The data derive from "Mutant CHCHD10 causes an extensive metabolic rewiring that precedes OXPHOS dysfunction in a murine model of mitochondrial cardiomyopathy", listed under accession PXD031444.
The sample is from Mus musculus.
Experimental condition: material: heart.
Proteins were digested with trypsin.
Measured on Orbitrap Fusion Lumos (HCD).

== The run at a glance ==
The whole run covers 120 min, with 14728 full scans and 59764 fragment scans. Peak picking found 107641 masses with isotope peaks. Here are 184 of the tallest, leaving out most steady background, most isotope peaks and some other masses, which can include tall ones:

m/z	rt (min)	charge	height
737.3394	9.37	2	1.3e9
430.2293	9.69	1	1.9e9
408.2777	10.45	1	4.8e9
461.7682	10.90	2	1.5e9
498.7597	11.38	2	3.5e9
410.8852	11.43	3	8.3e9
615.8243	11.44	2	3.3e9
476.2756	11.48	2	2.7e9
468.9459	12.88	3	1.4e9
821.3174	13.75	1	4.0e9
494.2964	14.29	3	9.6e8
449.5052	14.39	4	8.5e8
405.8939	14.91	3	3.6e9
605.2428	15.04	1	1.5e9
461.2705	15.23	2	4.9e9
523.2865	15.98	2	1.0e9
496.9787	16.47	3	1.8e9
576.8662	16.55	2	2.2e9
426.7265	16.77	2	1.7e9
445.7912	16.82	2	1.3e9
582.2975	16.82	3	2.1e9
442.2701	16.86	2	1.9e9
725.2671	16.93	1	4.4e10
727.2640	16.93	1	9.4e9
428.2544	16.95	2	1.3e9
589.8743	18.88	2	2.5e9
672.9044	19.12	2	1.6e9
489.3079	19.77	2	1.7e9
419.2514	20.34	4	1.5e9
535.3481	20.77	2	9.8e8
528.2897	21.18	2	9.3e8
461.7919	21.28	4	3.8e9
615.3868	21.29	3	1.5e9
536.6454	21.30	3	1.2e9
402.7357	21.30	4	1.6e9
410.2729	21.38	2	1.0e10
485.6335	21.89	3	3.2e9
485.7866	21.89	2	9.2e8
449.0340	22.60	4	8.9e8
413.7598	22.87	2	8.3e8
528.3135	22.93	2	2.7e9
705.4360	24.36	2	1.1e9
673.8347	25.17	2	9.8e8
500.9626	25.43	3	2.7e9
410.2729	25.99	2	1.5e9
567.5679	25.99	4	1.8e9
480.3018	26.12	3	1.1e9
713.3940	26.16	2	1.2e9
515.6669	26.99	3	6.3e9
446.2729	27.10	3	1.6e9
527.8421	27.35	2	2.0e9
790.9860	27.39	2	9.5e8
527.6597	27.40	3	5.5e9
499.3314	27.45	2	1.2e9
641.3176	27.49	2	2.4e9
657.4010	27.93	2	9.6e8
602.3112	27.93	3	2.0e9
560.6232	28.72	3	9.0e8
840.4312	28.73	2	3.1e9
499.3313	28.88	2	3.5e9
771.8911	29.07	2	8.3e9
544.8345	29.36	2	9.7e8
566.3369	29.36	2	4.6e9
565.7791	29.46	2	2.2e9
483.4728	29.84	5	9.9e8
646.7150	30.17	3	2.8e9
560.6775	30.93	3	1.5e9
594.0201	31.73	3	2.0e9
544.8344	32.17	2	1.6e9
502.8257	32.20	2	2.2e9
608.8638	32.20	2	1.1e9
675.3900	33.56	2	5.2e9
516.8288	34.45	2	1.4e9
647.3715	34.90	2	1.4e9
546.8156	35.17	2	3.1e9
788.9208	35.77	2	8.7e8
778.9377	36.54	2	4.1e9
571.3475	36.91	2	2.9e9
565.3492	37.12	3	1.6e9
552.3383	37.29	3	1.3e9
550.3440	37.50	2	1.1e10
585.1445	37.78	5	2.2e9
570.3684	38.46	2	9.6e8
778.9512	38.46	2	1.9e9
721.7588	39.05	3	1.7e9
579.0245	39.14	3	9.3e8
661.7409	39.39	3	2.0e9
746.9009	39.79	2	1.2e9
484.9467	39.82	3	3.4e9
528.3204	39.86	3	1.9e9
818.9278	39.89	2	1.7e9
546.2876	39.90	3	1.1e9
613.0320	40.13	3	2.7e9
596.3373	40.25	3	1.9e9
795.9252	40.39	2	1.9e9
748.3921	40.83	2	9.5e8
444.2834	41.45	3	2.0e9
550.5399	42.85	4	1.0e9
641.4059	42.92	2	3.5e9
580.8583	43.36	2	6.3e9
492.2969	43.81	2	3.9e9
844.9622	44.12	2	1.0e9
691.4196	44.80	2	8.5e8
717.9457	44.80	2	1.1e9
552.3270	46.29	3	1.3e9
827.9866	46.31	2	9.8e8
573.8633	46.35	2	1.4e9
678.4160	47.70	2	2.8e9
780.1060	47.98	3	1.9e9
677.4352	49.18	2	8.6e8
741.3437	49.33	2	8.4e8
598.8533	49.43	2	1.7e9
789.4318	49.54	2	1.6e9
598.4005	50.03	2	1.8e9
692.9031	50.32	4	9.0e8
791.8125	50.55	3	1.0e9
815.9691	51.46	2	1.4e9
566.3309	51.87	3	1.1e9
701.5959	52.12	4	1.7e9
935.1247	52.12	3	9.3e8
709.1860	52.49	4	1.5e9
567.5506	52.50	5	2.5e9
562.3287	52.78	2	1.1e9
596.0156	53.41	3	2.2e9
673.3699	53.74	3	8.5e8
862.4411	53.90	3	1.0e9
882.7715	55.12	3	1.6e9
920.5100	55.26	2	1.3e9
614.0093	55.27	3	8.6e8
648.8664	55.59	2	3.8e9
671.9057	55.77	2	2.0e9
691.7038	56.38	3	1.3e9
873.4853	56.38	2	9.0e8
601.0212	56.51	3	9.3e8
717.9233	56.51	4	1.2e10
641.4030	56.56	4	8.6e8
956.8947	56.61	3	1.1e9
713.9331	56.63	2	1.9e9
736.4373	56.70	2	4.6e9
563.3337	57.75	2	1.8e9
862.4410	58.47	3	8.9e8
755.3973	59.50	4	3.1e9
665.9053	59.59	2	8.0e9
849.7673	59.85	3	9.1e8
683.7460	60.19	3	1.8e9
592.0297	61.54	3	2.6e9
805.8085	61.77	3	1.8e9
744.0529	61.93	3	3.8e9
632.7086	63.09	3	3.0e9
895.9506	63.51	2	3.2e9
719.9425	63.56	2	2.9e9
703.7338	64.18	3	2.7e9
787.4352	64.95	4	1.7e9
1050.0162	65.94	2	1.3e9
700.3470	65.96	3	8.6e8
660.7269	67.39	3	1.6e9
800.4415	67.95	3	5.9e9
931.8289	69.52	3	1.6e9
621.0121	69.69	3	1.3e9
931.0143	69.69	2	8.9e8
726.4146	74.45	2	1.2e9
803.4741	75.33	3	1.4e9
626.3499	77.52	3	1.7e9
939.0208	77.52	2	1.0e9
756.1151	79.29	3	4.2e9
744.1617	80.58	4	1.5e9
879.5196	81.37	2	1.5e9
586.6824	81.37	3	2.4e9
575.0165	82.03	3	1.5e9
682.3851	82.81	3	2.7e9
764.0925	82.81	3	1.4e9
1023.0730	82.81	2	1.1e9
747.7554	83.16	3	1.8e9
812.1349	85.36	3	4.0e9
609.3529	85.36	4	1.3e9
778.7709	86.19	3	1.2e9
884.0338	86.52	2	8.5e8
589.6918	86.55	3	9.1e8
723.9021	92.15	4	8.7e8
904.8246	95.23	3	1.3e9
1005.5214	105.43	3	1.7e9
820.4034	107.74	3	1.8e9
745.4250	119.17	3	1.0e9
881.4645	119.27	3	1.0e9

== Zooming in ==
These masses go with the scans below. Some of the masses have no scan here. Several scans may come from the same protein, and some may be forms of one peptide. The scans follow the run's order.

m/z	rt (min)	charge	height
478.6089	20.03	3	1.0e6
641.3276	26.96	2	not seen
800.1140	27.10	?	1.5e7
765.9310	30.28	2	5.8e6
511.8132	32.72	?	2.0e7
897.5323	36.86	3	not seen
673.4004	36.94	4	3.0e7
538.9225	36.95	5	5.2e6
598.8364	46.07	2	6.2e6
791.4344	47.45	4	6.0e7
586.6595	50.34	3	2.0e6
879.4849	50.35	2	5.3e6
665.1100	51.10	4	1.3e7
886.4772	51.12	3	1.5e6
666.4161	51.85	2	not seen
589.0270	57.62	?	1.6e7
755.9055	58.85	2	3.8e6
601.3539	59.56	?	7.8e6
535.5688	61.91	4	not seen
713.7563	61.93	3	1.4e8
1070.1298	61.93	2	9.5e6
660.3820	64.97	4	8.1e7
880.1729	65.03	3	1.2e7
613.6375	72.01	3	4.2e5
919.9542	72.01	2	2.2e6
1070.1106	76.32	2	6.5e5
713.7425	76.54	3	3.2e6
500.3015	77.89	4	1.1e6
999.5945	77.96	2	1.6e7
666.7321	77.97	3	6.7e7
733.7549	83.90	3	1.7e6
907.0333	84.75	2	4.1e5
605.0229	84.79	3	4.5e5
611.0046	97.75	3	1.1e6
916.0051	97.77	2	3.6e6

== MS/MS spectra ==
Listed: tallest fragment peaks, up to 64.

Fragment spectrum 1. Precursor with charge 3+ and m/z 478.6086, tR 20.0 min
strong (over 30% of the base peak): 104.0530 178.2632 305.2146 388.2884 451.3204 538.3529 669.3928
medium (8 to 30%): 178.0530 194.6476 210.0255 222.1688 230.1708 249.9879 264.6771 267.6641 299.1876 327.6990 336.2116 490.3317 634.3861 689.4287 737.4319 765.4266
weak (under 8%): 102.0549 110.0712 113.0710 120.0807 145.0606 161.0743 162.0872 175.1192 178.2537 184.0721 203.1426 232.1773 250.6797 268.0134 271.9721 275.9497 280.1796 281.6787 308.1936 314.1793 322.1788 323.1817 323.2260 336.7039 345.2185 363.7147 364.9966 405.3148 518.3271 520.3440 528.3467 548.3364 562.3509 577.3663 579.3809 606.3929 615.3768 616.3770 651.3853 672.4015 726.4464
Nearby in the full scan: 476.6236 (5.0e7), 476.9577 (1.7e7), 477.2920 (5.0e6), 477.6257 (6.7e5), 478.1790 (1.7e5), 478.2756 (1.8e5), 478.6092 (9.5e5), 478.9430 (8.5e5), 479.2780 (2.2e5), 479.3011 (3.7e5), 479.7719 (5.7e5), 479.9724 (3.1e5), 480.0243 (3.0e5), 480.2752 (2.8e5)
Plausible peptides:
#1 K(+304.21)GSGMMSK(+304.21) [80%]
#2 (+304.21)-KGSGMMSK(+304.21) [10%]
Peaks accounted for, assuming the first: 104.0530 is imm(M), 145.0606 is GS internal, 280.1796 is b3-H2O(2+), 305.2146 is intact tag, 405.3148 is a1, 451.3204 is y1, 490.3317 is b2, 520.3440 is y2-H2O, 538.3529 is y2, 577.3663 is b3, 606.3929 is a4, 616.3770 is b4-H2O, 634.3861 is b4, 651.3853 is y3-H2O, 669.3928 is y3, 737.4319 is a5, 765.4266 is b5

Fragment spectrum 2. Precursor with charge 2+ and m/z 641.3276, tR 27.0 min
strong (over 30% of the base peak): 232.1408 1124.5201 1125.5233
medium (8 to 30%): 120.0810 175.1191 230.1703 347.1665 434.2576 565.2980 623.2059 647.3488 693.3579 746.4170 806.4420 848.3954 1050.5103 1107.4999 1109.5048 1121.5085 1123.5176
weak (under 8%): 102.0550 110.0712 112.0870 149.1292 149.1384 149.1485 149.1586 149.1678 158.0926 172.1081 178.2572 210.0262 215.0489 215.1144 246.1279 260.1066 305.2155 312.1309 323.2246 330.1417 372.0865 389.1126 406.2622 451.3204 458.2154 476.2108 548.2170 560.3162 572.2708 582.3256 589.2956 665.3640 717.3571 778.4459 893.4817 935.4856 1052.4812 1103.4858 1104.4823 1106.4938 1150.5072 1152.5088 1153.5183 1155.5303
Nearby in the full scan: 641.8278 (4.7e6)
Plausible peptides:
#1 (+304.21)-EMQLEDGR [99%]
Peaks accounted for: 102.0550 is imm(E), 112.0870 is imm(R-NH3), 158.0926 is y1-NH3, 175.1191 is y1, 215.1144 is y2-NH3, 232.1408 is y2, 260.1066 is MQ internal, 305.2155 is intact tag, 330.1417 is y3-NH3, 347.1665 is y3, 406.2622 is a1, 434.2576 is b1, 476.2108 is y4, 565.2980 is b2, 572.2708 is y5-NH3, 589.2956 is y5, 665.3640 is a3, 693.3579 is b3, 717.3571 is y6, 778.4459 is a4, 806.4420 is b4, 848.3954 is y7, 935.4856 is b5, 1050.5103 is b6

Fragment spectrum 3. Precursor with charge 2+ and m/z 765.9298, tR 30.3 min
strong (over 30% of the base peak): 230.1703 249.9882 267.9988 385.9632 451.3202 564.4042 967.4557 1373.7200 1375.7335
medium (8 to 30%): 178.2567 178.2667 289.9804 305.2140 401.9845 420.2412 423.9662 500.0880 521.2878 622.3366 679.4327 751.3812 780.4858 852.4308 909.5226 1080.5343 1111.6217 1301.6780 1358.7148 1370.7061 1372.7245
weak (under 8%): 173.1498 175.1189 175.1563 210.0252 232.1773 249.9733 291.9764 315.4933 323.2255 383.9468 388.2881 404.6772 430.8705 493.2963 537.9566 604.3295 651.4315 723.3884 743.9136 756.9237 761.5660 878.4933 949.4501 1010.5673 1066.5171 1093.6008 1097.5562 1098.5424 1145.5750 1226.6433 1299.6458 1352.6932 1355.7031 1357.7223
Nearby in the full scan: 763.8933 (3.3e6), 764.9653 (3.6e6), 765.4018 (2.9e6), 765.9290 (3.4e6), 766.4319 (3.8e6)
Plausible peptides:
#1 (+304.21)-DTTETDLK(+304.21) [99%]
Peaks accounted for: 305.2140 is intact tag, 420.2412 is b1, 451.3202 is y1, 493.2963 is a2, 521.2878 is b2, 564.4042 is y2, 604.3295 is b3-H2O, 622.3366 is b3, 679.4327 is y3, 723.3884 is a4, 751.3812 is b4, 756.9237 is precursor-H2O(2+), 780.4858 is y4, 852.4308 is b5, 909.5226 is y5, 949.4501 is b6-H2O, 967.4557 is b6, 1010.5673 is y6, 1080.5343 is b7, 1093.6008 is y7-H2O, 1111.6217 is y7

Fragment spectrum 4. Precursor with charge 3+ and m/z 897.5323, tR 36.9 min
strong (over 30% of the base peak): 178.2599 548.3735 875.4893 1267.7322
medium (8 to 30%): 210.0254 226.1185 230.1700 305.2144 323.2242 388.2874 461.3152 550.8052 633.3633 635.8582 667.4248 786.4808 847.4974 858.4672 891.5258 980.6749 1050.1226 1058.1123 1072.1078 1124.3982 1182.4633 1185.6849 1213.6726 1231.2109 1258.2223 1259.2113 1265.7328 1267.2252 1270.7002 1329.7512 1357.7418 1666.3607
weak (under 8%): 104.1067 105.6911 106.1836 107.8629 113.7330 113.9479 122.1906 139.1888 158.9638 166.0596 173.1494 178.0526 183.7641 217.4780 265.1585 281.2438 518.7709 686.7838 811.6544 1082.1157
Plausible peptides:
#1 (+304.21)-RGDLEPQLGSPQQK(+304.21)PK(+304.21) [99%]
Peaks accounted for: 305.2144 is intact tag, 461.3152 is b1, 548.3735 is y2, 550.8052 is b7(2+), 633.3633 is b3, 635.8582 is b9(2+), 667.4248 is y6(2+), 786.4808 is PQQK(+304.21) internal, 847.4974 is a5, 858.4672 is b5-NH3, 875.4893 is b5, 891.5258 is precursor-H2O(3+), 980.6749 is y3, 1072.1078 is b14(2+), 1270.7002 is b9, 1329.7512 is a10, 1357.7418 is b10

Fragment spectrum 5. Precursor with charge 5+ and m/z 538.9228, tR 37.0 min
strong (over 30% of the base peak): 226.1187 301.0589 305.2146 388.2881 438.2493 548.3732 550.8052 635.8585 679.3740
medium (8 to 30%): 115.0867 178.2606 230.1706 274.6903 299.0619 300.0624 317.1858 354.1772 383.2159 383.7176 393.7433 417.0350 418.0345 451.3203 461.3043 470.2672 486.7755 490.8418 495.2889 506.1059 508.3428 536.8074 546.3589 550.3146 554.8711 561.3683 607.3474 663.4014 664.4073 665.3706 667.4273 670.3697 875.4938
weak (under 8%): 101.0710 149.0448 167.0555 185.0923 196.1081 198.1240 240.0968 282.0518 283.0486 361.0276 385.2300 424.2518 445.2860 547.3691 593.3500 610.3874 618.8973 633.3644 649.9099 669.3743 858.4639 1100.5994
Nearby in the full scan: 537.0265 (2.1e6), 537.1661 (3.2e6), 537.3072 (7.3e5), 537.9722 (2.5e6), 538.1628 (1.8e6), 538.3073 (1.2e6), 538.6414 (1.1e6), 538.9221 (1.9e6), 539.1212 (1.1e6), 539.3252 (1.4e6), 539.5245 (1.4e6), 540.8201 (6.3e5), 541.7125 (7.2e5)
Same neutral mass as scan 4, in a different charge state and at about the same time. The peaks in common include that scan's b3, b5, b7(2+), b9(2+), y2 and y6(2+).
Plausible peptides:
#1 (+304.21)-RGDLEPQLGSPQQK(+304.21)PK(+304.21) [99%]
Peaks accounted for: 101.0710 is imm(Q), 185.0923 is SP internal, 198.1240 is PQ-CO internal, 226.1187 is PQ internal, 274.6903 is y2(2+), 305.2146 is intact tag, 317.1858 is b3(2+), 354.1772 is PQQ internal, 438.2493 is b5(2+), 445.2860 is y6(3+), 451.3203 is y1, 486.7755 is b6(2+), 490.8418 is y3(2+), 546.3589 is y4-NH3(2+), 548.3732 is y2, 550.8052 is b7(2+), 554.8711 is y4(2+), 561.3683 is QK(+304.21) internal, 607.3474 is b8(2+), 610.3874 is y5-NH3(2+), 618.8973 is y5(2+), 633.3644 is b3, 635.8585 is b9(2+), 667.4273 is y6(2+), 670.3697 is b10-H2O(2+), 679.3740 is b10(2+), 858.4639 is b5-NH3, 875.4938 is b5, 1100.5994 is b7

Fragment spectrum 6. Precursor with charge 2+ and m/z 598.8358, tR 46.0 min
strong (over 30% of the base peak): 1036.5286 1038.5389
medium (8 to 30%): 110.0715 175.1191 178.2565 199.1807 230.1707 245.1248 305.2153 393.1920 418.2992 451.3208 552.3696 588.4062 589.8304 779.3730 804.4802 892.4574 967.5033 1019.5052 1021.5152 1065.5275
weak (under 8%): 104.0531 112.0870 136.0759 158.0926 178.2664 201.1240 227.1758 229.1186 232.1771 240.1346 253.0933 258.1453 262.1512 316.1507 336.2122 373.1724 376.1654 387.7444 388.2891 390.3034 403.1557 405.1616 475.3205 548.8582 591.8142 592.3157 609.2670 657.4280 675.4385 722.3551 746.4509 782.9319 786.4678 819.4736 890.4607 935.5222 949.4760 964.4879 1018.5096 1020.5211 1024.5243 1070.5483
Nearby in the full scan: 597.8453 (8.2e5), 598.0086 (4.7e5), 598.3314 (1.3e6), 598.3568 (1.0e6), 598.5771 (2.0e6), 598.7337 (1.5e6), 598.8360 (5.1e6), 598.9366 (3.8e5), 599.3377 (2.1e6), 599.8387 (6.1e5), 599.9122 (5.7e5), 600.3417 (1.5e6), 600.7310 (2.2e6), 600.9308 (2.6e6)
Plausible peptides:
#1 (+304.21)-LGLSEMSR [99%]
Peaks accounted for: 104.0531 is imm(M), 112.0870 is imm(R-NH3), 158.0926 is y1-NH3, 175.1191 is y1, 240.1346 is GLS-H2O internal, 245.1248 is y2-NH3, 258.1453 is GLS internal, 262.1512 is y2, 305.2153 is intact tag, 376.1654 is y3-NH3, 390.3034 is a1, 393.1920 is y3, 418.2992 is b1, 475.3205 is b2, 588.4062 is b3, 589.8304 is precursor-H2O(2+), 609.2670 is y5, 657.4280 is b4-H2O, 675.4385 is b4, 722.3551 is y6, 779.3730 is y7, 786.4678 is b5-H2O, 804.4802 is b5, 935.5222 is b6

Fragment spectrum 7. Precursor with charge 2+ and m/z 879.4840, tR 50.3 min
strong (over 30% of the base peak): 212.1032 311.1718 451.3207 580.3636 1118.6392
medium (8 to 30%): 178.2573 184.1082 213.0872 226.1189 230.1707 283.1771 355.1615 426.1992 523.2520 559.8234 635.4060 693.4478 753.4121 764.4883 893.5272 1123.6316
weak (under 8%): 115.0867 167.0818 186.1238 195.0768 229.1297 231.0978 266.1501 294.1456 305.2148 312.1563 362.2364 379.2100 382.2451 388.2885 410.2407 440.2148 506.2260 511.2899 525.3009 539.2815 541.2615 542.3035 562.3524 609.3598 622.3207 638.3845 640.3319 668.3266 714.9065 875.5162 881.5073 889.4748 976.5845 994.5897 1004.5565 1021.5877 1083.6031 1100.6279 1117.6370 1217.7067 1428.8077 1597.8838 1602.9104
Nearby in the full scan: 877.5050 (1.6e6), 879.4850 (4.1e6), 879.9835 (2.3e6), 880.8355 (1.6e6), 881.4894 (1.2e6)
Plausible peptides:
#1 ETVPNVPQEALEK(+304.21) [99%]
Peaks accounted for: 184.1082 is PN-CO internal, 212.1032 is PN internal, 213.0872 is b2-H2O, 226.1189 is PQ internal, 231.0978 is b2, 305.2148 is intact tag, 311.1718 is VPN internal, 312.1563 is b3-H2O, 355.1615 is PQE internal, 410.2407 is VPNV internal, 426.1992 is PQEA internal, 451.3207 is y1, 523.2520 is b5-H2O, 539.2815 is PQEAL internal, 541.2615 is b5, 559.8234 is y7(2+), 562.3524 is y2-H2O, 580.3636 is y2, 609.3598 is y8(2+), 622.3207 is b6-H2O, 640.3319 is b6, 668.3266 is PQEALE internal, 693.4478 is y3, 714.9065 is y10(2+), 764.4883 is y4, 875.5162 is y5-H2O, 893.5272 is y5, 1004.5565 is y6-NH3, 1021.5877 is y6, 1100.6279 is y7-H2O, 1118.6392 is y7, 1217.7067 is y8, 1428.8077 is y10

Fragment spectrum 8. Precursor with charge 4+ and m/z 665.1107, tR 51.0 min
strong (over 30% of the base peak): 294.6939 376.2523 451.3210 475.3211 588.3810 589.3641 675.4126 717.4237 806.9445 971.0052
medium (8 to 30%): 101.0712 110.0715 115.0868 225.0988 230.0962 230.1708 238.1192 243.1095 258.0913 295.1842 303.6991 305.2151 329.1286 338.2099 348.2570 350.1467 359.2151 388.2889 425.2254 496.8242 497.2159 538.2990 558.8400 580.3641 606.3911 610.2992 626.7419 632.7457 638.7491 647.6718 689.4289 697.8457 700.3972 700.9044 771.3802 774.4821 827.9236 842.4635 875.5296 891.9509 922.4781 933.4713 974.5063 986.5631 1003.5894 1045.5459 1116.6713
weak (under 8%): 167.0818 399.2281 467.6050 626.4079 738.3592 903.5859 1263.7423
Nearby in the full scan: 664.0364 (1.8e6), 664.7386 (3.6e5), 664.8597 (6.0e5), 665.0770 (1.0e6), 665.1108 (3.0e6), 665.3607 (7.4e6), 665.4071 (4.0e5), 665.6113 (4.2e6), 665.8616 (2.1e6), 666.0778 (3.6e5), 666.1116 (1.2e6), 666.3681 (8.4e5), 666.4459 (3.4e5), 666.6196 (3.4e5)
Plausible peptides:
#1 (+304.21)-AVNQPC(+57.02)APDHFIQTVSHK(+304.21) [99%]
Peaks accounted for: 101.0712 is imm(Q), 110.0715 is imm(H), 225.0988 is SH internal, 230.0962 is PC(+57.02)-CO internal, 243.1095 is NQ internal, 258.0913 is PC(+57.02) internal, 294.6939 is y2(2+), 305.2151 is intact tag, 329.1286 is PC(+57.02)A internal, 338.2099 is y3(2+), 348.2570 is a1, 350.1467 is PDH internal, 376.2523 is b1, 451.3210 is y1, 467.6050 is y9(3+), 475.3211 is b2, 497.2159 is PDHF internal, 538.2990 is y11(3+), 558.8400 is y7(2+), 588.3810 is y2, 589.3641 is b3, 610.2992 is PDHFI internal, 647.6718 is y14(3+), 675.4126 is y3, 689.4289 is a4, 697.8457 is b10(2+), 700.3972 is b4-NH3, 700.9044 is y9(2+), 717.4237 is b4, 738.3592 is PDHFIQ internal, 771.3802 is b11(2+), 774.4821 is y4, 806.9445 is y11(2+), 827.9236 is b12(2+), 842.4635 is y12(2+), 875.5296 is y5, 891.9509 is b13(2+), 922.4781 is y13(2+), 933.4713 is b14-H2O(2+), 971.0052 is y14(2+), 974.5063 is b6, 986.5631 is y6-NH3, 1003.5894 is y6, 1045.5459 is b7, 1116.6713 is y7, 1263.7423 is y8

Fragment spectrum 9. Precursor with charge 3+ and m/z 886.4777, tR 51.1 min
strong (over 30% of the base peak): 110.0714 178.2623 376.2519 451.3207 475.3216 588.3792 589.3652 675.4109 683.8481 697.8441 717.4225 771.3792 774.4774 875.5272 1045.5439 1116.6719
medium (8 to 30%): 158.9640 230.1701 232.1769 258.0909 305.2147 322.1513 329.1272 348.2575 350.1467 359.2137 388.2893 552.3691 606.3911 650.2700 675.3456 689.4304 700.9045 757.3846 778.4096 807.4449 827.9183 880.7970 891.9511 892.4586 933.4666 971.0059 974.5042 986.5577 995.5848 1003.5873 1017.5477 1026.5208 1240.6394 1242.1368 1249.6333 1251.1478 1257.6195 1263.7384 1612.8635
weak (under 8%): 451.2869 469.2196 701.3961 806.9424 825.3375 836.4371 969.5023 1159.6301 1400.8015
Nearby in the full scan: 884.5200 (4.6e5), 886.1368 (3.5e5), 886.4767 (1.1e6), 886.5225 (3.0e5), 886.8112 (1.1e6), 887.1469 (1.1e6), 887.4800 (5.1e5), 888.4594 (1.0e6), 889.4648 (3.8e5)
The same neutral mass as scan 8, in a different charge state and at about the same time. Recurring here: scan 8's y4, y5, y6, y7, y8, y9(2+), y11(2+) and y14(2+).
Plausible peptides:
#1 (+304.21)-AVNQPC(+57.02)APDHFIQTVSHK(+304.21) [99%]
Peaks accounted for: 110.0714 is imm(H), 258.0909 is PC(+57.02) internal, 305.2147 is intact tag, 329.1272 is PC(+57.02)A internal, 348.2575 is a1, 350.1467 is PDH internal, 376.2519 is b1, 451.3207 is y1, 475.3216 is b2, 588.3792 is y2, 589.3652 is b3, 675.4109 is y3, 689.4304 is a4, 697.8441 is b10(2+), 700.9045 is y9(2+), 717.4225 is b4, 771.3792 is b11(2+), 774.4774 is y4, 806.9424 is y11(2+), 807.4449 is y11(2+) iso1, 827.9183 is b12(2+), 875.5272 is y5, 880.7970 is precursor-NH3(3+), 891.9511 is b13(2+), 892.4586 is b13(2+) iso1, 933.4666 is b14-H2O(2+), 971.0059 is y14(2+), 974.5042 is b6, 986.5577 is y6-NH3, 1003.5873 is y6, 1017.5477 is a7, 1026.5208 is b16-H2O(2+), 1045.5439 is b7, 1116.6719 is y7, 1257.6195 is b9, 1263.7384 is y8, 1400.8015 is y9

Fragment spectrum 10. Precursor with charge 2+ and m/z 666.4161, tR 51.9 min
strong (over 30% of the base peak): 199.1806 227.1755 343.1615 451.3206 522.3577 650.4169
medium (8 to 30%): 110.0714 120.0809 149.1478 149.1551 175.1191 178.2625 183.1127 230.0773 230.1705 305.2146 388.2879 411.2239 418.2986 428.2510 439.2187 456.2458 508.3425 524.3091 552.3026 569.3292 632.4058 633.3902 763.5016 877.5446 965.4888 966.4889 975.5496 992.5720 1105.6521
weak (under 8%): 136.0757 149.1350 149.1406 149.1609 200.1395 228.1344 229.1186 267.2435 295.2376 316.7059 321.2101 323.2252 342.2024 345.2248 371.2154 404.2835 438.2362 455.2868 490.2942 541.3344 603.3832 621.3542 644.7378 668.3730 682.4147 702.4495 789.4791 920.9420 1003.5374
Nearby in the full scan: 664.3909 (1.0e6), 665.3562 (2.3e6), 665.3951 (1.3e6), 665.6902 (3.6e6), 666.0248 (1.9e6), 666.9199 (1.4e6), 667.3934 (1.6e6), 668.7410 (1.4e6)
Plausible peptides:
#1 IILDNLQAK(+304.21) [99%]
Peaks accounted for: 199.1806 is a2, 200.1395 is NL-CO internal, 227.1755 is b2, 228.1344 is NL internal, 229.1186 is LD internal, 230.0773 is DN internal, 305.2146 is intact tag, 342.2024 is ILD internal, 343.1615 is LDN internal, 451.3206 is y1, 455.2868 is b4, 456.2458 is ILDN internal, 522.3577 is y2, 541.3344 is a5, 552.3026 is b5-NH3, 569.3292 is b5, 632.4058 is y3-H2O, 633.3902 is y3-NH3, 650.4169 is y3, 682.4147 is b6, 763.5016 is y4, 877.5446 is y5, 975.5496 is y6-NH3, 992.5720 is y6, 1105.6521 is y7

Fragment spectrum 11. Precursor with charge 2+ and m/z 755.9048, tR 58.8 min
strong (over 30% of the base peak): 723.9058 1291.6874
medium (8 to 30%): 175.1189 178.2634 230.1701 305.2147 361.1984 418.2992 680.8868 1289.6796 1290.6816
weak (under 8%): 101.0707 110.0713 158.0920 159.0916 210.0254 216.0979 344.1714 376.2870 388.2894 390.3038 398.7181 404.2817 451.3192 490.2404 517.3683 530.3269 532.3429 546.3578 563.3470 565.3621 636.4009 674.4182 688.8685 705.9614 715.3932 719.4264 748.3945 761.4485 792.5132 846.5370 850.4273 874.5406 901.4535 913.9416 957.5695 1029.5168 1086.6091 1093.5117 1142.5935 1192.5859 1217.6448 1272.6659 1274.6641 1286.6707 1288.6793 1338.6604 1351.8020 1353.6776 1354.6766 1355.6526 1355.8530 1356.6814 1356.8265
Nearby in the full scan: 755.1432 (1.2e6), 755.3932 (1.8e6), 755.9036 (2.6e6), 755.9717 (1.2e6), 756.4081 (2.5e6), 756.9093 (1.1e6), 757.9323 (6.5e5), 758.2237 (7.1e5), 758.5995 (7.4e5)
Plausible peptides:
#1 (+304.21)-LQQSLM(+15.99)EWR [99%]
Peaks accounted for: 101.0707 is imm(Q), 158.0920 is y1-NH3, 159.0916 is imm(W), 175.1189 is y1, 305.2147 is intact tag, 344.1714 is y2-NH3, 361.1984 is y2, 390.3038 is a1, 418.2992 is b1, 490.2404 is y3, 546.3578 is b2, 674.4182 is b3, 723.9058 is precursor-CH4SO(2+), 761.4485 is b4, 846.5370 is a5, 874.5406 is b5, 901.4535 is y7-CH4SO, 957.5695 is b6-CH4SO, 1029.5168 is y8-CH4SO, 1086.6091 is b7-CH4SO, 1093.5117 is y8

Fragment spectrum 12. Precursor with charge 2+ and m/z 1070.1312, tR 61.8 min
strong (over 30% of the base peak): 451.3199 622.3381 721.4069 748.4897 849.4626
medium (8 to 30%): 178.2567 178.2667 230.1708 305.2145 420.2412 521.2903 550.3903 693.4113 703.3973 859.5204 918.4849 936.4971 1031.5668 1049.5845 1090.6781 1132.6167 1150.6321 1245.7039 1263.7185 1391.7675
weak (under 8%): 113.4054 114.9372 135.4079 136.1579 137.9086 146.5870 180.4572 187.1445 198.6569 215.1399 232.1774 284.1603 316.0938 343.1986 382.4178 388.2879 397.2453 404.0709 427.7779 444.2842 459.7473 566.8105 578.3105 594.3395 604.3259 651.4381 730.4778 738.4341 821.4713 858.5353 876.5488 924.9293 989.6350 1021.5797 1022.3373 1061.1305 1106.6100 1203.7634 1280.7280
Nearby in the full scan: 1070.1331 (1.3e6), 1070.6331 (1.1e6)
Plausible peptides:
#1 (+304.21)-DTTVQSLTLQPTVK(+304.21) [99%]
Peaks accounted for: 187.1445 is LT-CO internal, 215.1399 is LT internal, 305.2145 is intact tag, 343.1986 is TLQ internal, 420.2412 is b1, 451.3199 is y1, 521.2903 is b2, 550.3903 is y2, 594.3395 is a3, 604.3259 is b3-H2O, 622.3381 is b3, 651.4381 is y3, 693.4113 is a4, 703.3973 is b4-H2O, 721.4069 is b4, 730.4778 is y4-H2O, 748.4897 is y4, 821.4713 is a5, 849.4626 is b5, 858.5353 is y5-H2O, 859.5204 is y5-NH3, 876.5488 is y5, 918.4849 is b6-H2O, 936.4971 is b6, 989.6350 is y6, 1031.5668 is b7-H2O, 1049.5845 is b7, 1061.1305 is precursor-H2O(2+), 1090.6781 is y7, 1132.6167 is b8-H2O, 1150.6321 is b8, 1203.7634 is y8, 1245.7039 is b9-H2O, 1263.7185 is b9, 1391.7675 is b10

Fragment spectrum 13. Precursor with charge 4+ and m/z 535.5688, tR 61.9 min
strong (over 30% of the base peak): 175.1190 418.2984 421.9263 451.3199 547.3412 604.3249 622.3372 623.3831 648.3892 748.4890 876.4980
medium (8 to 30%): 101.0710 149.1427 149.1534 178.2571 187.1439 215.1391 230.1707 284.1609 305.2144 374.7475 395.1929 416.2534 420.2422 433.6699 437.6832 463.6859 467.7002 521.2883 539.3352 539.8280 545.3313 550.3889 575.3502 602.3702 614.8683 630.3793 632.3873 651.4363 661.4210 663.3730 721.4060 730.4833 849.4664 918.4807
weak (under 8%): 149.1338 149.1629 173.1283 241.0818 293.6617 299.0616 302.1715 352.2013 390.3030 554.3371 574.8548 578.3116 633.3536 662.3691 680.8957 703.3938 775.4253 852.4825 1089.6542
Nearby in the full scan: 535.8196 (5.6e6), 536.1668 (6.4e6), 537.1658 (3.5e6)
Same neutral mass as scan 12, at another charge and at about the same time. Recurring here: that scan's b2, b3, b4, b5, y1, y2, y3 and y4.
Plausible peptides:
#1 (+304.21)-DTTVQSLTLQPTVK(+304.21) [99%]
Peaks accounted for: 101.0710 is imm(Q), 284.1609 is TTV-H2O internal, 302.1715 is TTV internal, 305.2144 is intact tag, 374.7475 is y4(2+), 420.2422 is b1, 451.3199 is y1, 521.2883 is b2, 550.3889 is y2, 604.3249 is b3-H2O, 622.3372 is b3, 651.4363 is y3, 703.3938 is b4-H2O, 721.4060 is b4, 730.4833 is y4-H2O, 748.4890 is y4, 849.4664 is b5, 918.4807 is b6-H2O

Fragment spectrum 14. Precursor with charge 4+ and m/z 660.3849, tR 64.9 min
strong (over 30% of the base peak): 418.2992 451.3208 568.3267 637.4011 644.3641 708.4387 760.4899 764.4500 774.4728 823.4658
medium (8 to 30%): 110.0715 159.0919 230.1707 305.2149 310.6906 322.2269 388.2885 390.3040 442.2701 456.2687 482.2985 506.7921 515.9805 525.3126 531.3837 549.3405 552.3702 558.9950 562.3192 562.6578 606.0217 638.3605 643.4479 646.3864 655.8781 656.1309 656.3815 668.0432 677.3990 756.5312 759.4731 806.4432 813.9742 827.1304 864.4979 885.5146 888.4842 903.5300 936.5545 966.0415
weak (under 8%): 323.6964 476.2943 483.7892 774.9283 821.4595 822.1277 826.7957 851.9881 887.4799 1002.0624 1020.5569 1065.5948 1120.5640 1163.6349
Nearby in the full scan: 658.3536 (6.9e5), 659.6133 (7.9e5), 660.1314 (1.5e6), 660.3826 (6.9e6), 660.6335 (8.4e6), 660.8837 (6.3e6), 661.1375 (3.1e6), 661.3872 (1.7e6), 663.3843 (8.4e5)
Plausible peptides:
#1 (+304.21)-LLQDHTK(+304.21)EELDAWK(+304.21) [99%]
Peaks accounted for: 110.0715 is imm(H), 159.0919 is imm(W), 305.2149 is intact tag, 310.6906 is y2-NH3(2+), 390.3040 is a1, 418.2992 is b1, 451.3208 is y1, 456.2687 is b5(2+), 482.2985 is b7(3+), 506.7921 is b6(2+), 525.3126 is b8(3+), 531.3837 is b2, 568.3267 is b9(3+), 606.0217 is b10(3+), 637.4011 is y2, 644.3641 is b11(3+), 655.8781 is precursor-H2O(4+), 656.1309 is precursor-NH3(4+), 656.3815 is precursor-NH3(4+) iso1, 668.0432 is b12(3+), 708.4387 is y3, 774.4728 is b4, 806.4432 is y4-NH3, 813.9742 is y8(2+), 823.4658 is y4, 851.9881 is b9(2+), 864.4979 is y9(2+), 936.5545 is y5, 966.0415 is b11(2+), 1065.5948 is y6

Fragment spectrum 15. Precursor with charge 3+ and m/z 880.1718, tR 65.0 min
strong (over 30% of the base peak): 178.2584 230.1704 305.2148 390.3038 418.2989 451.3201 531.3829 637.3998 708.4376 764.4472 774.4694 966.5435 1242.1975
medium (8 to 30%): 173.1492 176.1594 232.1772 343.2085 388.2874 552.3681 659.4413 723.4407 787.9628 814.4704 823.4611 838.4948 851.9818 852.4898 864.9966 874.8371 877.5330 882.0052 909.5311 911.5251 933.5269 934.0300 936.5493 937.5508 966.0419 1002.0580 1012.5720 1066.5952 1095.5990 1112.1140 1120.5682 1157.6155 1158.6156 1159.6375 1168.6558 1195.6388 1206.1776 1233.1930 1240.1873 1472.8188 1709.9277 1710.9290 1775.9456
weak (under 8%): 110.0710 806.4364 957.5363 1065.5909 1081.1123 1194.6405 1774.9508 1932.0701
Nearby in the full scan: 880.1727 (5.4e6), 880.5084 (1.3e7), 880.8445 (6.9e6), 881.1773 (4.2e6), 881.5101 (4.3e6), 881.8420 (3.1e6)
Same neutral mass as scan 14, at another charge and at about the same time. Recurring here: scan 14's b9(2+), b11(2+), y1, y2, y3, y4, y5 and y6.
Plausible peptides:
#1 (+304.21)-LLQDHTK(+304.21)EELDAWK(+304.21) [99%]
Peaks accounted for: 110.0710 is imm(H), 305.2148 is intact tag, 390.3038 is a1, 418.2989 is b1, 451.3201 is y1, 531.3829 is b2, 637.3998 is y2, 659.4413 is b3, 708.4376 is y3, 774.4694 is b4, 806.4364 is y4-NH3, 823.4611 is y4, 851.9818 is b9(2+), 852.4898 is b9(2+) iso1, 911.5251 is b5, 936.5493 is y5, 937.5508 is y5 iso1, 957.5363 is b11-NH3(2+), 966.0419 is b11(2+), 1012.5720 is b6, 1065.5909 is y6, 1194.6405 is y7, 1195.6388 is y7 iso1

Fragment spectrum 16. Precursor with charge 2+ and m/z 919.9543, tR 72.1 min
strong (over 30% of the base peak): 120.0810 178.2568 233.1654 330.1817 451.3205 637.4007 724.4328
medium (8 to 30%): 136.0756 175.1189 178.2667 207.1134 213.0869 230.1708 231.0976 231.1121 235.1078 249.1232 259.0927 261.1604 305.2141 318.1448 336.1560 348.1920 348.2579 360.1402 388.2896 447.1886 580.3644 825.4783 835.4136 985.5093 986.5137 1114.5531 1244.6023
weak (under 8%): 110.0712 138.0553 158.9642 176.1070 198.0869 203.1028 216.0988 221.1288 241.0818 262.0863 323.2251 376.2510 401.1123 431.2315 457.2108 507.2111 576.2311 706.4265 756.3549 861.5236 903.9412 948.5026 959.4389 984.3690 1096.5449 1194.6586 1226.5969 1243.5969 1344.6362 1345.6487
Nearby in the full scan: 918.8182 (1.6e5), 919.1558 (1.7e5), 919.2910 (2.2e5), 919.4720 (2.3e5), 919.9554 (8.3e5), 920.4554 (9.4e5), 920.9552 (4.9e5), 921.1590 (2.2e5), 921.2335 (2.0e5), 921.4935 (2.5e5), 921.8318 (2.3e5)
Plausible peptides:
#1 FLSFTEEC(+57.02)TSWK(+304.21) [99%]
Peaks accounted for: 120.0810 is imm(F), 203.1028 is TE-CO internal, 207.1134 is SF-CO internal, 213.0869 is TE-H2O internal, 221.1288 is FT-CO internal, 231.0976 is TE internal, 231.1121 is FT-H2O internal, 233.1654 is a2, 235.1078 is SF internal, 241.0818 is EE-H2O internal, 249.1232 is FT internal, 259.0927 is EE internal, 261.1604 is b2, 262.0863 is C(+57.02)T internal, 305.2141 is intact tag, 318.1448 is SFT-H2O internal, 330.1817 is b3-H2O, 336.1560 is SFT internal, 348.1920 is b3, 360.1402 is TEE internal, 451.3205 is y1, 507.2111 is FTEE internal, 637.4007 is y2, 706.4265 is y3-H2O, 724.4328 is y3, 825.4783 is y4, 985.5093 is y5, 986.5137 is y5 iso1, 1096.5449 is y6-H2O, 1114.5531 is y6, 1243.5969 is y7, 1344.6362 is y8, 1345.6487 is y8 iso1

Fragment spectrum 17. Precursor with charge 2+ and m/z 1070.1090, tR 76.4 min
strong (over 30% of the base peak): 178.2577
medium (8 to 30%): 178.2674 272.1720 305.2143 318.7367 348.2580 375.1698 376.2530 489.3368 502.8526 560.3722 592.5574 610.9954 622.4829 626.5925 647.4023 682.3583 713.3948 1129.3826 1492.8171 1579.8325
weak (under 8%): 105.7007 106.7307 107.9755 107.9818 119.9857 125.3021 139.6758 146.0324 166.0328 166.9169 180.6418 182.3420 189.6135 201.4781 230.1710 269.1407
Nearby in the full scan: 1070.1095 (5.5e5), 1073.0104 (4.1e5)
Plausible peptides:
#1 (+304.21)-ALASPEQLAQLPSSGLPR [90%]
Peaks accounted for: 272.1720 is y2, 305.2143 is intact tag, 348.2580 is a1, 376.2530 is b1, 489.3368 is b2, 560.3722 is b3, 647.4023 is b4, 713.3948 is y7, 1492.8171 is y14, 1579.8325 is y15

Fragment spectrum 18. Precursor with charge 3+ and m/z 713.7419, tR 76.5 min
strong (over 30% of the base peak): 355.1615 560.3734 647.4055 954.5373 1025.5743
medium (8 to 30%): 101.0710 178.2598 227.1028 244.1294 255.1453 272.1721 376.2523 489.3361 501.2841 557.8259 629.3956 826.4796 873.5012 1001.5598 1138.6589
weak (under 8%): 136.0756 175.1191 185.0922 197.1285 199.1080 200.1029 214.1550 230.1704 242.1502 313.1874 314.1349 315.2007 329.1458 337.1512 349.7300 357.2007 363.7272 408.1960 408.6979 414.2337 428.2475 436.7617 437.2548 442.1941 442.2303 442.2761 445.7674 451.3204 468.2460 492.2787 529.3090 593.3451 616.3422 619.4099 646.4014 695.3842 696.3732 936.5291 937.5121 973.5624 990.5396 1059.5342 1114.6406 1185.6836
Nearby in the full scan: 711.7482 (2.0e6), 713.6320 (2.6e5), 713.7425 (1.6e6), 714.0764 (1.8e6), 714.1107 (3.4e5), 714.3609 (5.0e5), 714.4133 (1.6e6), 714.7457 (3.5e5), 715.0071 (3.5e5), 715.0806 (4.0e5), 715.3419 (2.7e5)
The same neutral mass as scan 17, at another charge and at about the same time. Shared peaks include scan 17's b1, b2, b3, b4 and y2.
Plausible peptides:
#1 (+304.21)-ALASPEQLAQLPSSGLPR [99%]
Peaks accounted for: 101.0710 is imm(Q), 175.1191 is y1, 185.0922 is SP internal, 199.1080 is PE-CO internal, 200.1029 is AQ internal, 214.1550 is QL-CO internal, 227.1028 is PE internal, 242.1502 is QL internal, 255.1453 is y2-NH3, 272.1721 is y2, 313.1874 is QLA internal, 314.1349 is SPE internal, 329.1458 is PSSG internal, 337.1512 is PEQ-H2O internal, 355.1615 is PEQ internal, 357.2007 is y7(2+), 376.2523 is b1, 442.1941 is SPEQ internal, 442.2303 is EQLA internal, 442.2761 is y4, 468.2460 is PEQL internal, 489.3361 is b2, 529.3090 is y5, 560.3734 is b3, 616.3422 is y6, 619.4099 is a4, 629.3956 is b4-H2O, 647.4055 is b4, 695.3842 is y7-H2O, 696.3732 is y7-NH3, 826.4796 is y8, 873.5012 is b6, 936.5291 is y9-H2O, 937.5121 is y9-NH3, 954.5373 is y9, 973.5624 is a7, 1001.5598 is b7, 1025.5743 is y10, 1114.6406 is b8, 1138.6589 is y11, 1185.6836 is b9

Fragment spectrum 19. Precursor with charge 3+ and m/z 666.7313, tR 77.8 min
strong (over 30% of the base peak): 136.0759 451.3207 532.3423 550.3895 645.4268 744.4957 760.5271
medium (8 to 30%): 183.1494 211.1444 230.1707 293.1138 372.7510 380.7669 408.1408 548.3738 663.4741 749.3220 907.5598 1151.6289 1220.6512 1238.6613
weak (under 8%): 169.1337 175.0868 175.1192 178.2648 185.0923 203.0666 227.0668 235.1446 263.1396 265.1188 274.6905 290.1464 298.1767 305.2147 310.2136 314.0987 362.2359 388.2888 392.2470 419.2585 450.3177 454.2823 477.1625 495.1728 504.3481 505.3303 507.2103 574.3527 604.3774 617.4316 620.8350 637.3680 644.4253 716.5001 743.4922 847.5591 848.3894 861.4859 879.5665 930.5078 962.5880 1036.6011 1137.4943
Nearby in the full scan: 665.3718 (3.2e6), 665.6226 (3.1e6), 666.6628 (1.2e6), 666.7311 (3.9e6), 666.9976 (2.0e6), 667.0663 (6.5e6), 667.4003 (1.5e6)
Plausible peptides:
#1 (+304.21)-GGLIVYEDSPLVK(+304.21) [99%]
Peaks accounted for: 136.0759 is imm(Y), 183.1494 is PL-CO internal, 185.0923 is SP internal, 203.0666 is DS internal, 211.1444 is PL internal, 235.1446 is VY-CO internal, 263.1396 is VY internal, 265.1188 is YE-CO internal, 293.1138 is YE internal, 298.1767 is SPL internal, 305.2147 is intact tag, 310.2136 is PLV internal, 362.2359 is b1, 380.7669 is y4(2+), 408.1408 is YED internal, 419.2585 is b2, 451.3207 is y1, 495.1728 is YEDS internal, 504.3481 is a3, 507.2103 is VYED internal, 532.3423 is b3, 550.3895 is y2, 617.4316 is a4, 645.4268 is b4, 663.4741 is y3, 716.5001 is a5, 744.4957 is b5, 760.5271 is y4, 847.5591 is y5, 879.5665 is a6, 907.5598 is b6, 962.5880 is y6, 1036.6011 is b7, 1151.6289 is b8, 1220.6512 is b9-H2O, 1238.6613 is b9

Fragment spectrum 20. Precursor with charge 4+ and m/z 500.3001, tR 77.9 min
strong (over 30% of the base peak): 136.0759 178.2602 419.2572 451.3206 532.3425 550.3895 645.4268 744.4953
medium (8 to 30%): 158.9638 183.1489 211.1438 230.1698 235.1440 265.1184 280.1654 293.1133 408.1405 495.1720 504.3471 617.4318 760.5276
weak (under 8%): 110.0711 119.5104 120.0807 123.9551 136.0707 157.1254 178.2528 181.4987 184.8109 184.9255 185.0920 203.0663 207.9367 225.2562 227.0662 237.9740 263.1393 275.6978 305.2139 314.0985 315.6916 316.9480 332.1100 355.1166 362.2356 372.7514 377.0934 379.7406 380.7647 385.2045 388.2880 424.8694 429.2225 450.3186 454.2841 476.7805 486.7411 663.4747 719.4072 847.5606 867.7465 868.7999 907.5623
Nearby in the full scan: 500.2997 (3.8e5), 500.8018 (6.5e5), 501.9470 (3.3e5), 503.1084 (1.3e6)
Same neutral mass as scan 19, in a different charge state and at about the same time. Shared peaks include that scan's b5, b6, y1, y2, y3, y4, y4(2+) and y5.
Plausible peptides:
#1 (+304.21)-GGLIVYEDSPLVK(+304.21) [99%]
Peaks accounted for: 136.0759 is imm(Y), 183.1489 is PL-CO internal, 185.0920 is SP internal, 203.0663 is DS internal, 211.1438 is PL internal, 235.1440 is VY-CO internal, 263.1393 is VY internal, 265.1184 is YE-CO internal, 275.6978 is y2(2+), 293.1133 is YE internal, 305.2139 is intact tag, 314.0985 is EDS-H2O internal, 332.1100 is EDS internal, 362.2356 is b1, 380.7647 is y4(2+), 408.1405 is YED internal, 419.2572 is b2, 451.3206 is y1, 495.1720 is YEDS internal, 504.3471 is a3, 532.3425 is b3, 550.3895 is y2, 617.4318 is a4, 645.4268 is b4, 663.4747 is y3, 744.4953 is b5, 760.5276 is y4, 847.5606 is y5, 907.5623 is b6

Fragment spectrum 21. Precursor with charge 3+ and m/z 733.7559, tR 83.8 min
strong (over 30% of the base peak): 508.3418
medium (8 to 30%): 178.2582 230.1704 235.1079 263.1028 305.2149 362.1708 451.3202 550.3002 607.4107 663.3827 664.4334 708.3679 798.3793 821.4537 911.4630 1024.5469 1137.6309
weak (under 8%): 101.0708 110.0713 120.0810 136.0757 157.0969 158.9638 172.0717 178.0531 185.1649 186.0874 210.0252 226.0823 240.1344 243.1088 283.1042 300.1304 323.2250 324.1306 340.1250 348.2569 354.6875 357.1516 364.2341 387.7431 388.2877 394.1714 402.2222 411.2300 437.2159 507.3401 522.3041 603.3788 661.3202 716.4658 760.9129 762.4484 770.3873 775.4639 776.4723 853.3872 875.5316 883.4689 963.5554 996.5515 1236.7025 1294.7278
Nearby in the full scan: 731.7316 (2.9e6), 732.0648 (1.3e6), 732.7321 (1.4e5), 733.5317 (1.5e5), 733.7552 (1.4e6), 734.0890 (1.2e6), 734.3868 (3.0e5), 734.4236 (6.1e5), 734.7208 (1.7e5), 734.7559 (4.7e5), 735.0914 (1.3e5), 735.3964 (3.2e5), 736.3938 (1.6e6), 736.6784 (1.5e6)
Plausible peptides:
#1 DFVLGEHLLLVGNQGVGK(+304.21) [99%]
Peaks accounted for: 101.0708 is imm(Q), 110.0713 is imm(H), 120.0810 is imm(F), 157.0969 is VG internal, 172.0717 is GN internal, 186.0874 is QG internal, 235.1079 is a2, 243.1088 is NQ internal, 263.1028 is b2, 300.1304 is GNQ internal, 305.2149 is intact tag, 324.1306 is GEH internal, 357.1516 is GNQG internal, 362.1708 is b3, 364.2341 is HLL internal, 437.2159 is LGEH internal, 451.3202 is y1, 508.3418 is y2, 607.4107 is y3, 661.3202 is b6, 664.4334 is y4, 770.3873 is a7, 775.4639 is y5-NH3, 798.3793 is b7, 883.4689 is a8, 911.4630 is b8, 963.5554 is y7, 996.5515 is a9, 1024.5469 is b9, 1137.6309 is b10, 1236.7025 is b11

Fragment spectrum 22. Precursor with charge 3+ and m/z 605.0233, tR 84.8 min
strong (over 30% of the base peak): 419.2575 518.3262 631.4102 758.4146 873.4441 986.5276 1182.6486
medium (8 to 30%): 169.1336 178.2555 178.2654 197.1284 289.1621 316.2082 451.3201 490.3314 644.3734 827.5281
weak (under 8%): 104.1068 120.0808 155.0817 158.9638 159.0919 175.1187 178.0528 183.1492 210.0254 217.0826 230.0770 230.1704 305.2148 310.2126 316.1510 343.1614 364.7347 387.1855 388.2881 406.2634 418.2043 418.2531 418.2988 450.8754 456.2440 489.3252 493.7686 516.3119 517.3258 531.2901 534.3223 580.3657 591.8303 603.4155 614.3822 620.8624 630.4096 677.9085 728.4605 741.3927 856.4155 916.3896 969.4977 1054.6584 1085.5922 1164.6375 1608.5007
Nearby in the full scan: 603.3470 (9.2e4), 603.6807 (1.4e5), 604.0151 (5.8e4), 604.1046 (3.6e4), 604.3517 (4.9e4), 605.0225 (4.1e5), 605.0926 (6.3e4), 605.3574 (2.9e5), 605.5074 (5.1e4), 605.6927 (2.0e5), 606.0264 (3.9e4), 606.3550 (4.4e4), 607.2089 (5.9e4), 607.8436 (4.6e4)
Plausible peptides:
#1 (+304.21)-NVLPVLN(+0.98)NLLENR [98%]
Peaks accounted for: 169.1336 is PV-CO internal, 175.1187 is y1, 197.1284 is PV internal, 230.0770 is N(+0.98)N internal, 289.1621 is y2, 305.2148 is intact tag, 310.2126 is VLP internal, 343.1614 is LN(+0.98)N internal, 418.2043 is y3, 419.2575 is b1, 456.2440 is LN(+0.98)NL internal, 490.3314 is a2, 493.7686 is y8(2+), 518.3262 is b2, 531.2901 is y4, 591.8303 is y10(2+), 603.4155 is a3, 614.3822 is b3-NH3, 631.4102 is b3, 644.3734 is y5, 728.4605 is b4, 741.3927 is y6-NH3, 758.4146 is y6, 827.5281 is b5, 856.4155 is y7-NH3, 873.4441 is y7, 969.4977 is y8-NH3, 986.5276 is y8, 1085.5922 is y9, 1164.6375 is y10-H2O, 1182.6486 is y10

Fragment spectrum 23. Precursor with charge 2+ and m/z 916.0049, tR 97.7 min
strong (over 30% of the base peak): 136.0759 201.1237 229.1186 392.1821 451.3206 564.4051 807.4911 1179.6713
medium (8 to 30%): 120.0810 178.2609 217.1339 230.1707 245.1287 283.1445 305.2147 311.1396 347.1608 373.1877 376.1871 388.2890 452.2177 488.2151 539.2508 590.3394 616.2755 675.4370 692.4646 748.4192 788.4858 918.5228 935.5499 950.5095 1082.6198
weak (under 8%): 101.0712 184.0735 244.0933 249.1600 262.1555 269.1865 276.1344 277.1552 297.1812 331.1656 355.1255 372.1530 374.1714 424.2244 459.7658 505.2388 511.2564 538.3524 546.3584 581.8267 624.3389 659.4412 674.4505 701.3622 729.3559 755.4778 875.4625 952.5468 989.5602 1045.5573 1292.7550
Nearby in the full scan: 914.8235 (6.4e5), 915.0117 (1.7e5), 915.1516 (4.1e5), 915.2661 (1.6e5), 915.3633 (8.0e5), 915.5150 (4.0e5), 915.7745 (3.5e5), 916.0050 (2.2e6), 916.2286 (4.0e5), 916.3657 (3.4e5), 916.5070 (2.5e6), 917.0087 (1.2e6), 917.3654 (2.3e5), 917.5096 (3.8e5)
Plausible peptides:
#1 DIYFLPFQDQLK(+304.21) [99%]
Peaks accounted for: 101.0712 is imm(Q), 120.0810 is imm(F), 136.0759 is imm(Y), 201.1237 is a2, 217.1339 is PF-CO internal, 229.1186 is b2, 244.0933 is QD internal, 245.1287 is PF internal, 249.1600 is IY-CO internal, 276.1344 is FQ internal, 277.1552 is IY internal, 283.1445 is YF-CO internal, 305.2147 is intact tag, 311.1396 is YF internal, 372.1530 is QDQ internal, 373.1877 is PFQ internal, 374.1714 is b3-H2O, 392.1821 is b3, 424.2244 is IYF internal, 451.3206 is y1, 488.2151 is PFQD internal, 511.2564 is a4, 539.2508 is b4, 564.4051 is y2, 581.8267 is y7-NH3(2+), 590.3394 is y7(2+), 616.2755 is PFQDQ internal, 674.4505 is y3-H2O, 675.4370 is y3-NH3, 692.4646 is y3, 729.3559 is PFQDQL internal, 807.4911 is y4, 918.5228 is y5-NH3, 935.5499 is y5, 1082.6198 is y6, 1179.6713 is y7, 1292.7550 is y8

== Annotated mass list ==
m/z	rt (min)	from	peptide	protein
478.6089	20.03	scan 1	K(+304.21)GSGMMSK(+304.21) (site uncertain)	Calb2
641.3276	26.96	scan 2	(+304.21)-EMQLEDGR	Vwa8
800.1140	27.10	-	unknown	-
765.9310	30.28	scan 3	(+304.21)-DTTETDLK(+304.21)	Vwa8
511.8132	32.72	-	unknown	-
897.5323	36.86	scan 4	(+304.21)-RGDLEPQLGSPQQK(+304.21)PK(+304.21)	Vwa8
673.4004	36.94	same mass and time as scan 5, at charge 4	(+304.21)-RGDLEPQLGSPQQK(+304.21)PK(+304.21)	Vwa8
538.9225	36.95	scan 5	(+304.21)-RGDLEPQLGSPQQK(+304.21)PK(+304.21)	Vwa8
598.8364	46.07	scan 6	(+304.21)-LGLSEMSR	Calb2
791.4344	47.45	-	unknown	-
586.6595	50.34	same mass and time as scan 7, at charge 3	ETVPNVPQEALEK(+304.21)	Vwa8
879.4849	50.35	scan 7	ETVPNVPQEALEK(+304.21)	Vwa8
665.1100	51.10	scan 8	(+304.21)-AVNQPC(+57.02)APDHFIQTVSHK(+304.21)	Vwa8
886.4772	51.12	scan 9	(+304.21)-AVNQPC(+57.02)APDHFIQTVSHK(+304.21)	Vwa8
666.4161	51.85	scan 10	IILDNLQAK(+304.21)	Vwa8
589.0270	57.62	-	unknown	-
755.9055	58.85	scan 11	(+304.21)-LQQSLM(+15.99)EWR	Vwa8
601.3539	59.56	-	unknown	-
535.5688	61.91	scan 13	(+304.21)-DTTVQSLTLQPTVK(+304.21)	Vwa8
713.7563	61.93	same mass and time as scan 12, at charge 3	(+304.21)-DTTVQSLTLQPTVK(+304.21)	Vwa8
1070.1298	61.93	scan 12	(+304.21)-DTTVQSLTLQPTVK(+304.21)	Vwa8
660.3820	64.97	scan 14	(+304.21)-LLQDHTK(+304.21)EELDAWK(+304.21)	Vwa8
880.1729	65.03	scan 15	(+304.21)-LLQDHTK(+304.21)EELDAWK(+304.21)	Vwa8
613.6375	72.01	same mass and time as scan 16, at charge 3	FLSFTEEC(+57.02)TSWK(+304.21)	Vwa8
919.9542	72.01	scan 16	FLSFTEEC(+57.02)TSWK(+304.21)	Vwa8
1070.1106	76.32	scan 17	(+304.21)-ALASPEQLAQLPSSGLPR	Tsc22d4
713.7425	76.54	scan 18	(+304.21)-ALASPEQLAQLPSSGLPR	Tsc22d4
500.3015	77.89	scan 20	(+304.21)-GGLIVYEDSPLVK(+304.21)	Vwa8
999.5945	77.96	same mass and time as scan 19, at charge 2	(+304.21)-GGLIVYEDSPLVK(+304.21)	Vwa8
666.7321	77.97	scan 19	(+304.21)-GGLIVYEDSPLVK(+304.21)	Vwa8
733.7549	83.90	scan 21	DFVLGEHLLLVGNQGVGK(+304.21)	Vwa8
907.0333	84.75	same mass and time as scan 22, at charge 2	(+304.21)-NVLPVLN(+0.98)NLLENR	Vwa8
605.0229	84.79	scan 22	(+304.21)-NVLPVLN(+0.98)NLLENR	Vwa8
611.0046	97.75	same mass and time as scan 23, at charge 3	DIYFLPFQDQLK(+304.21)	Vwa8
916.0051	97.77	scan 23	DIYFLPFQDQLK(+304.21)	Vwa8

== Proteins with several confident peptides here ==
- Scans 1 and 6: 2 peptides of Calretinin (Calb2, Q08331). These scans cover residues 53-60 and 171-178 of its 271 residues.
- Scans 2, 3, 4, 5, 7, 8, 9, 10, 11, 12, 13, 14, 15, 16, 19, 20, 21, 22 and 23: 14 peptides of von Willebrand factor A domain-containing protein 8 (Vwa8, Q8CC88). These scans cover residues 138-145, 183-203, 214-227, 264-275, 410-427, 621-633, 769-786, 809-835, 1093-1104, 1517-1525, 1656-1664 and 1698-1713 of its 1905 residues.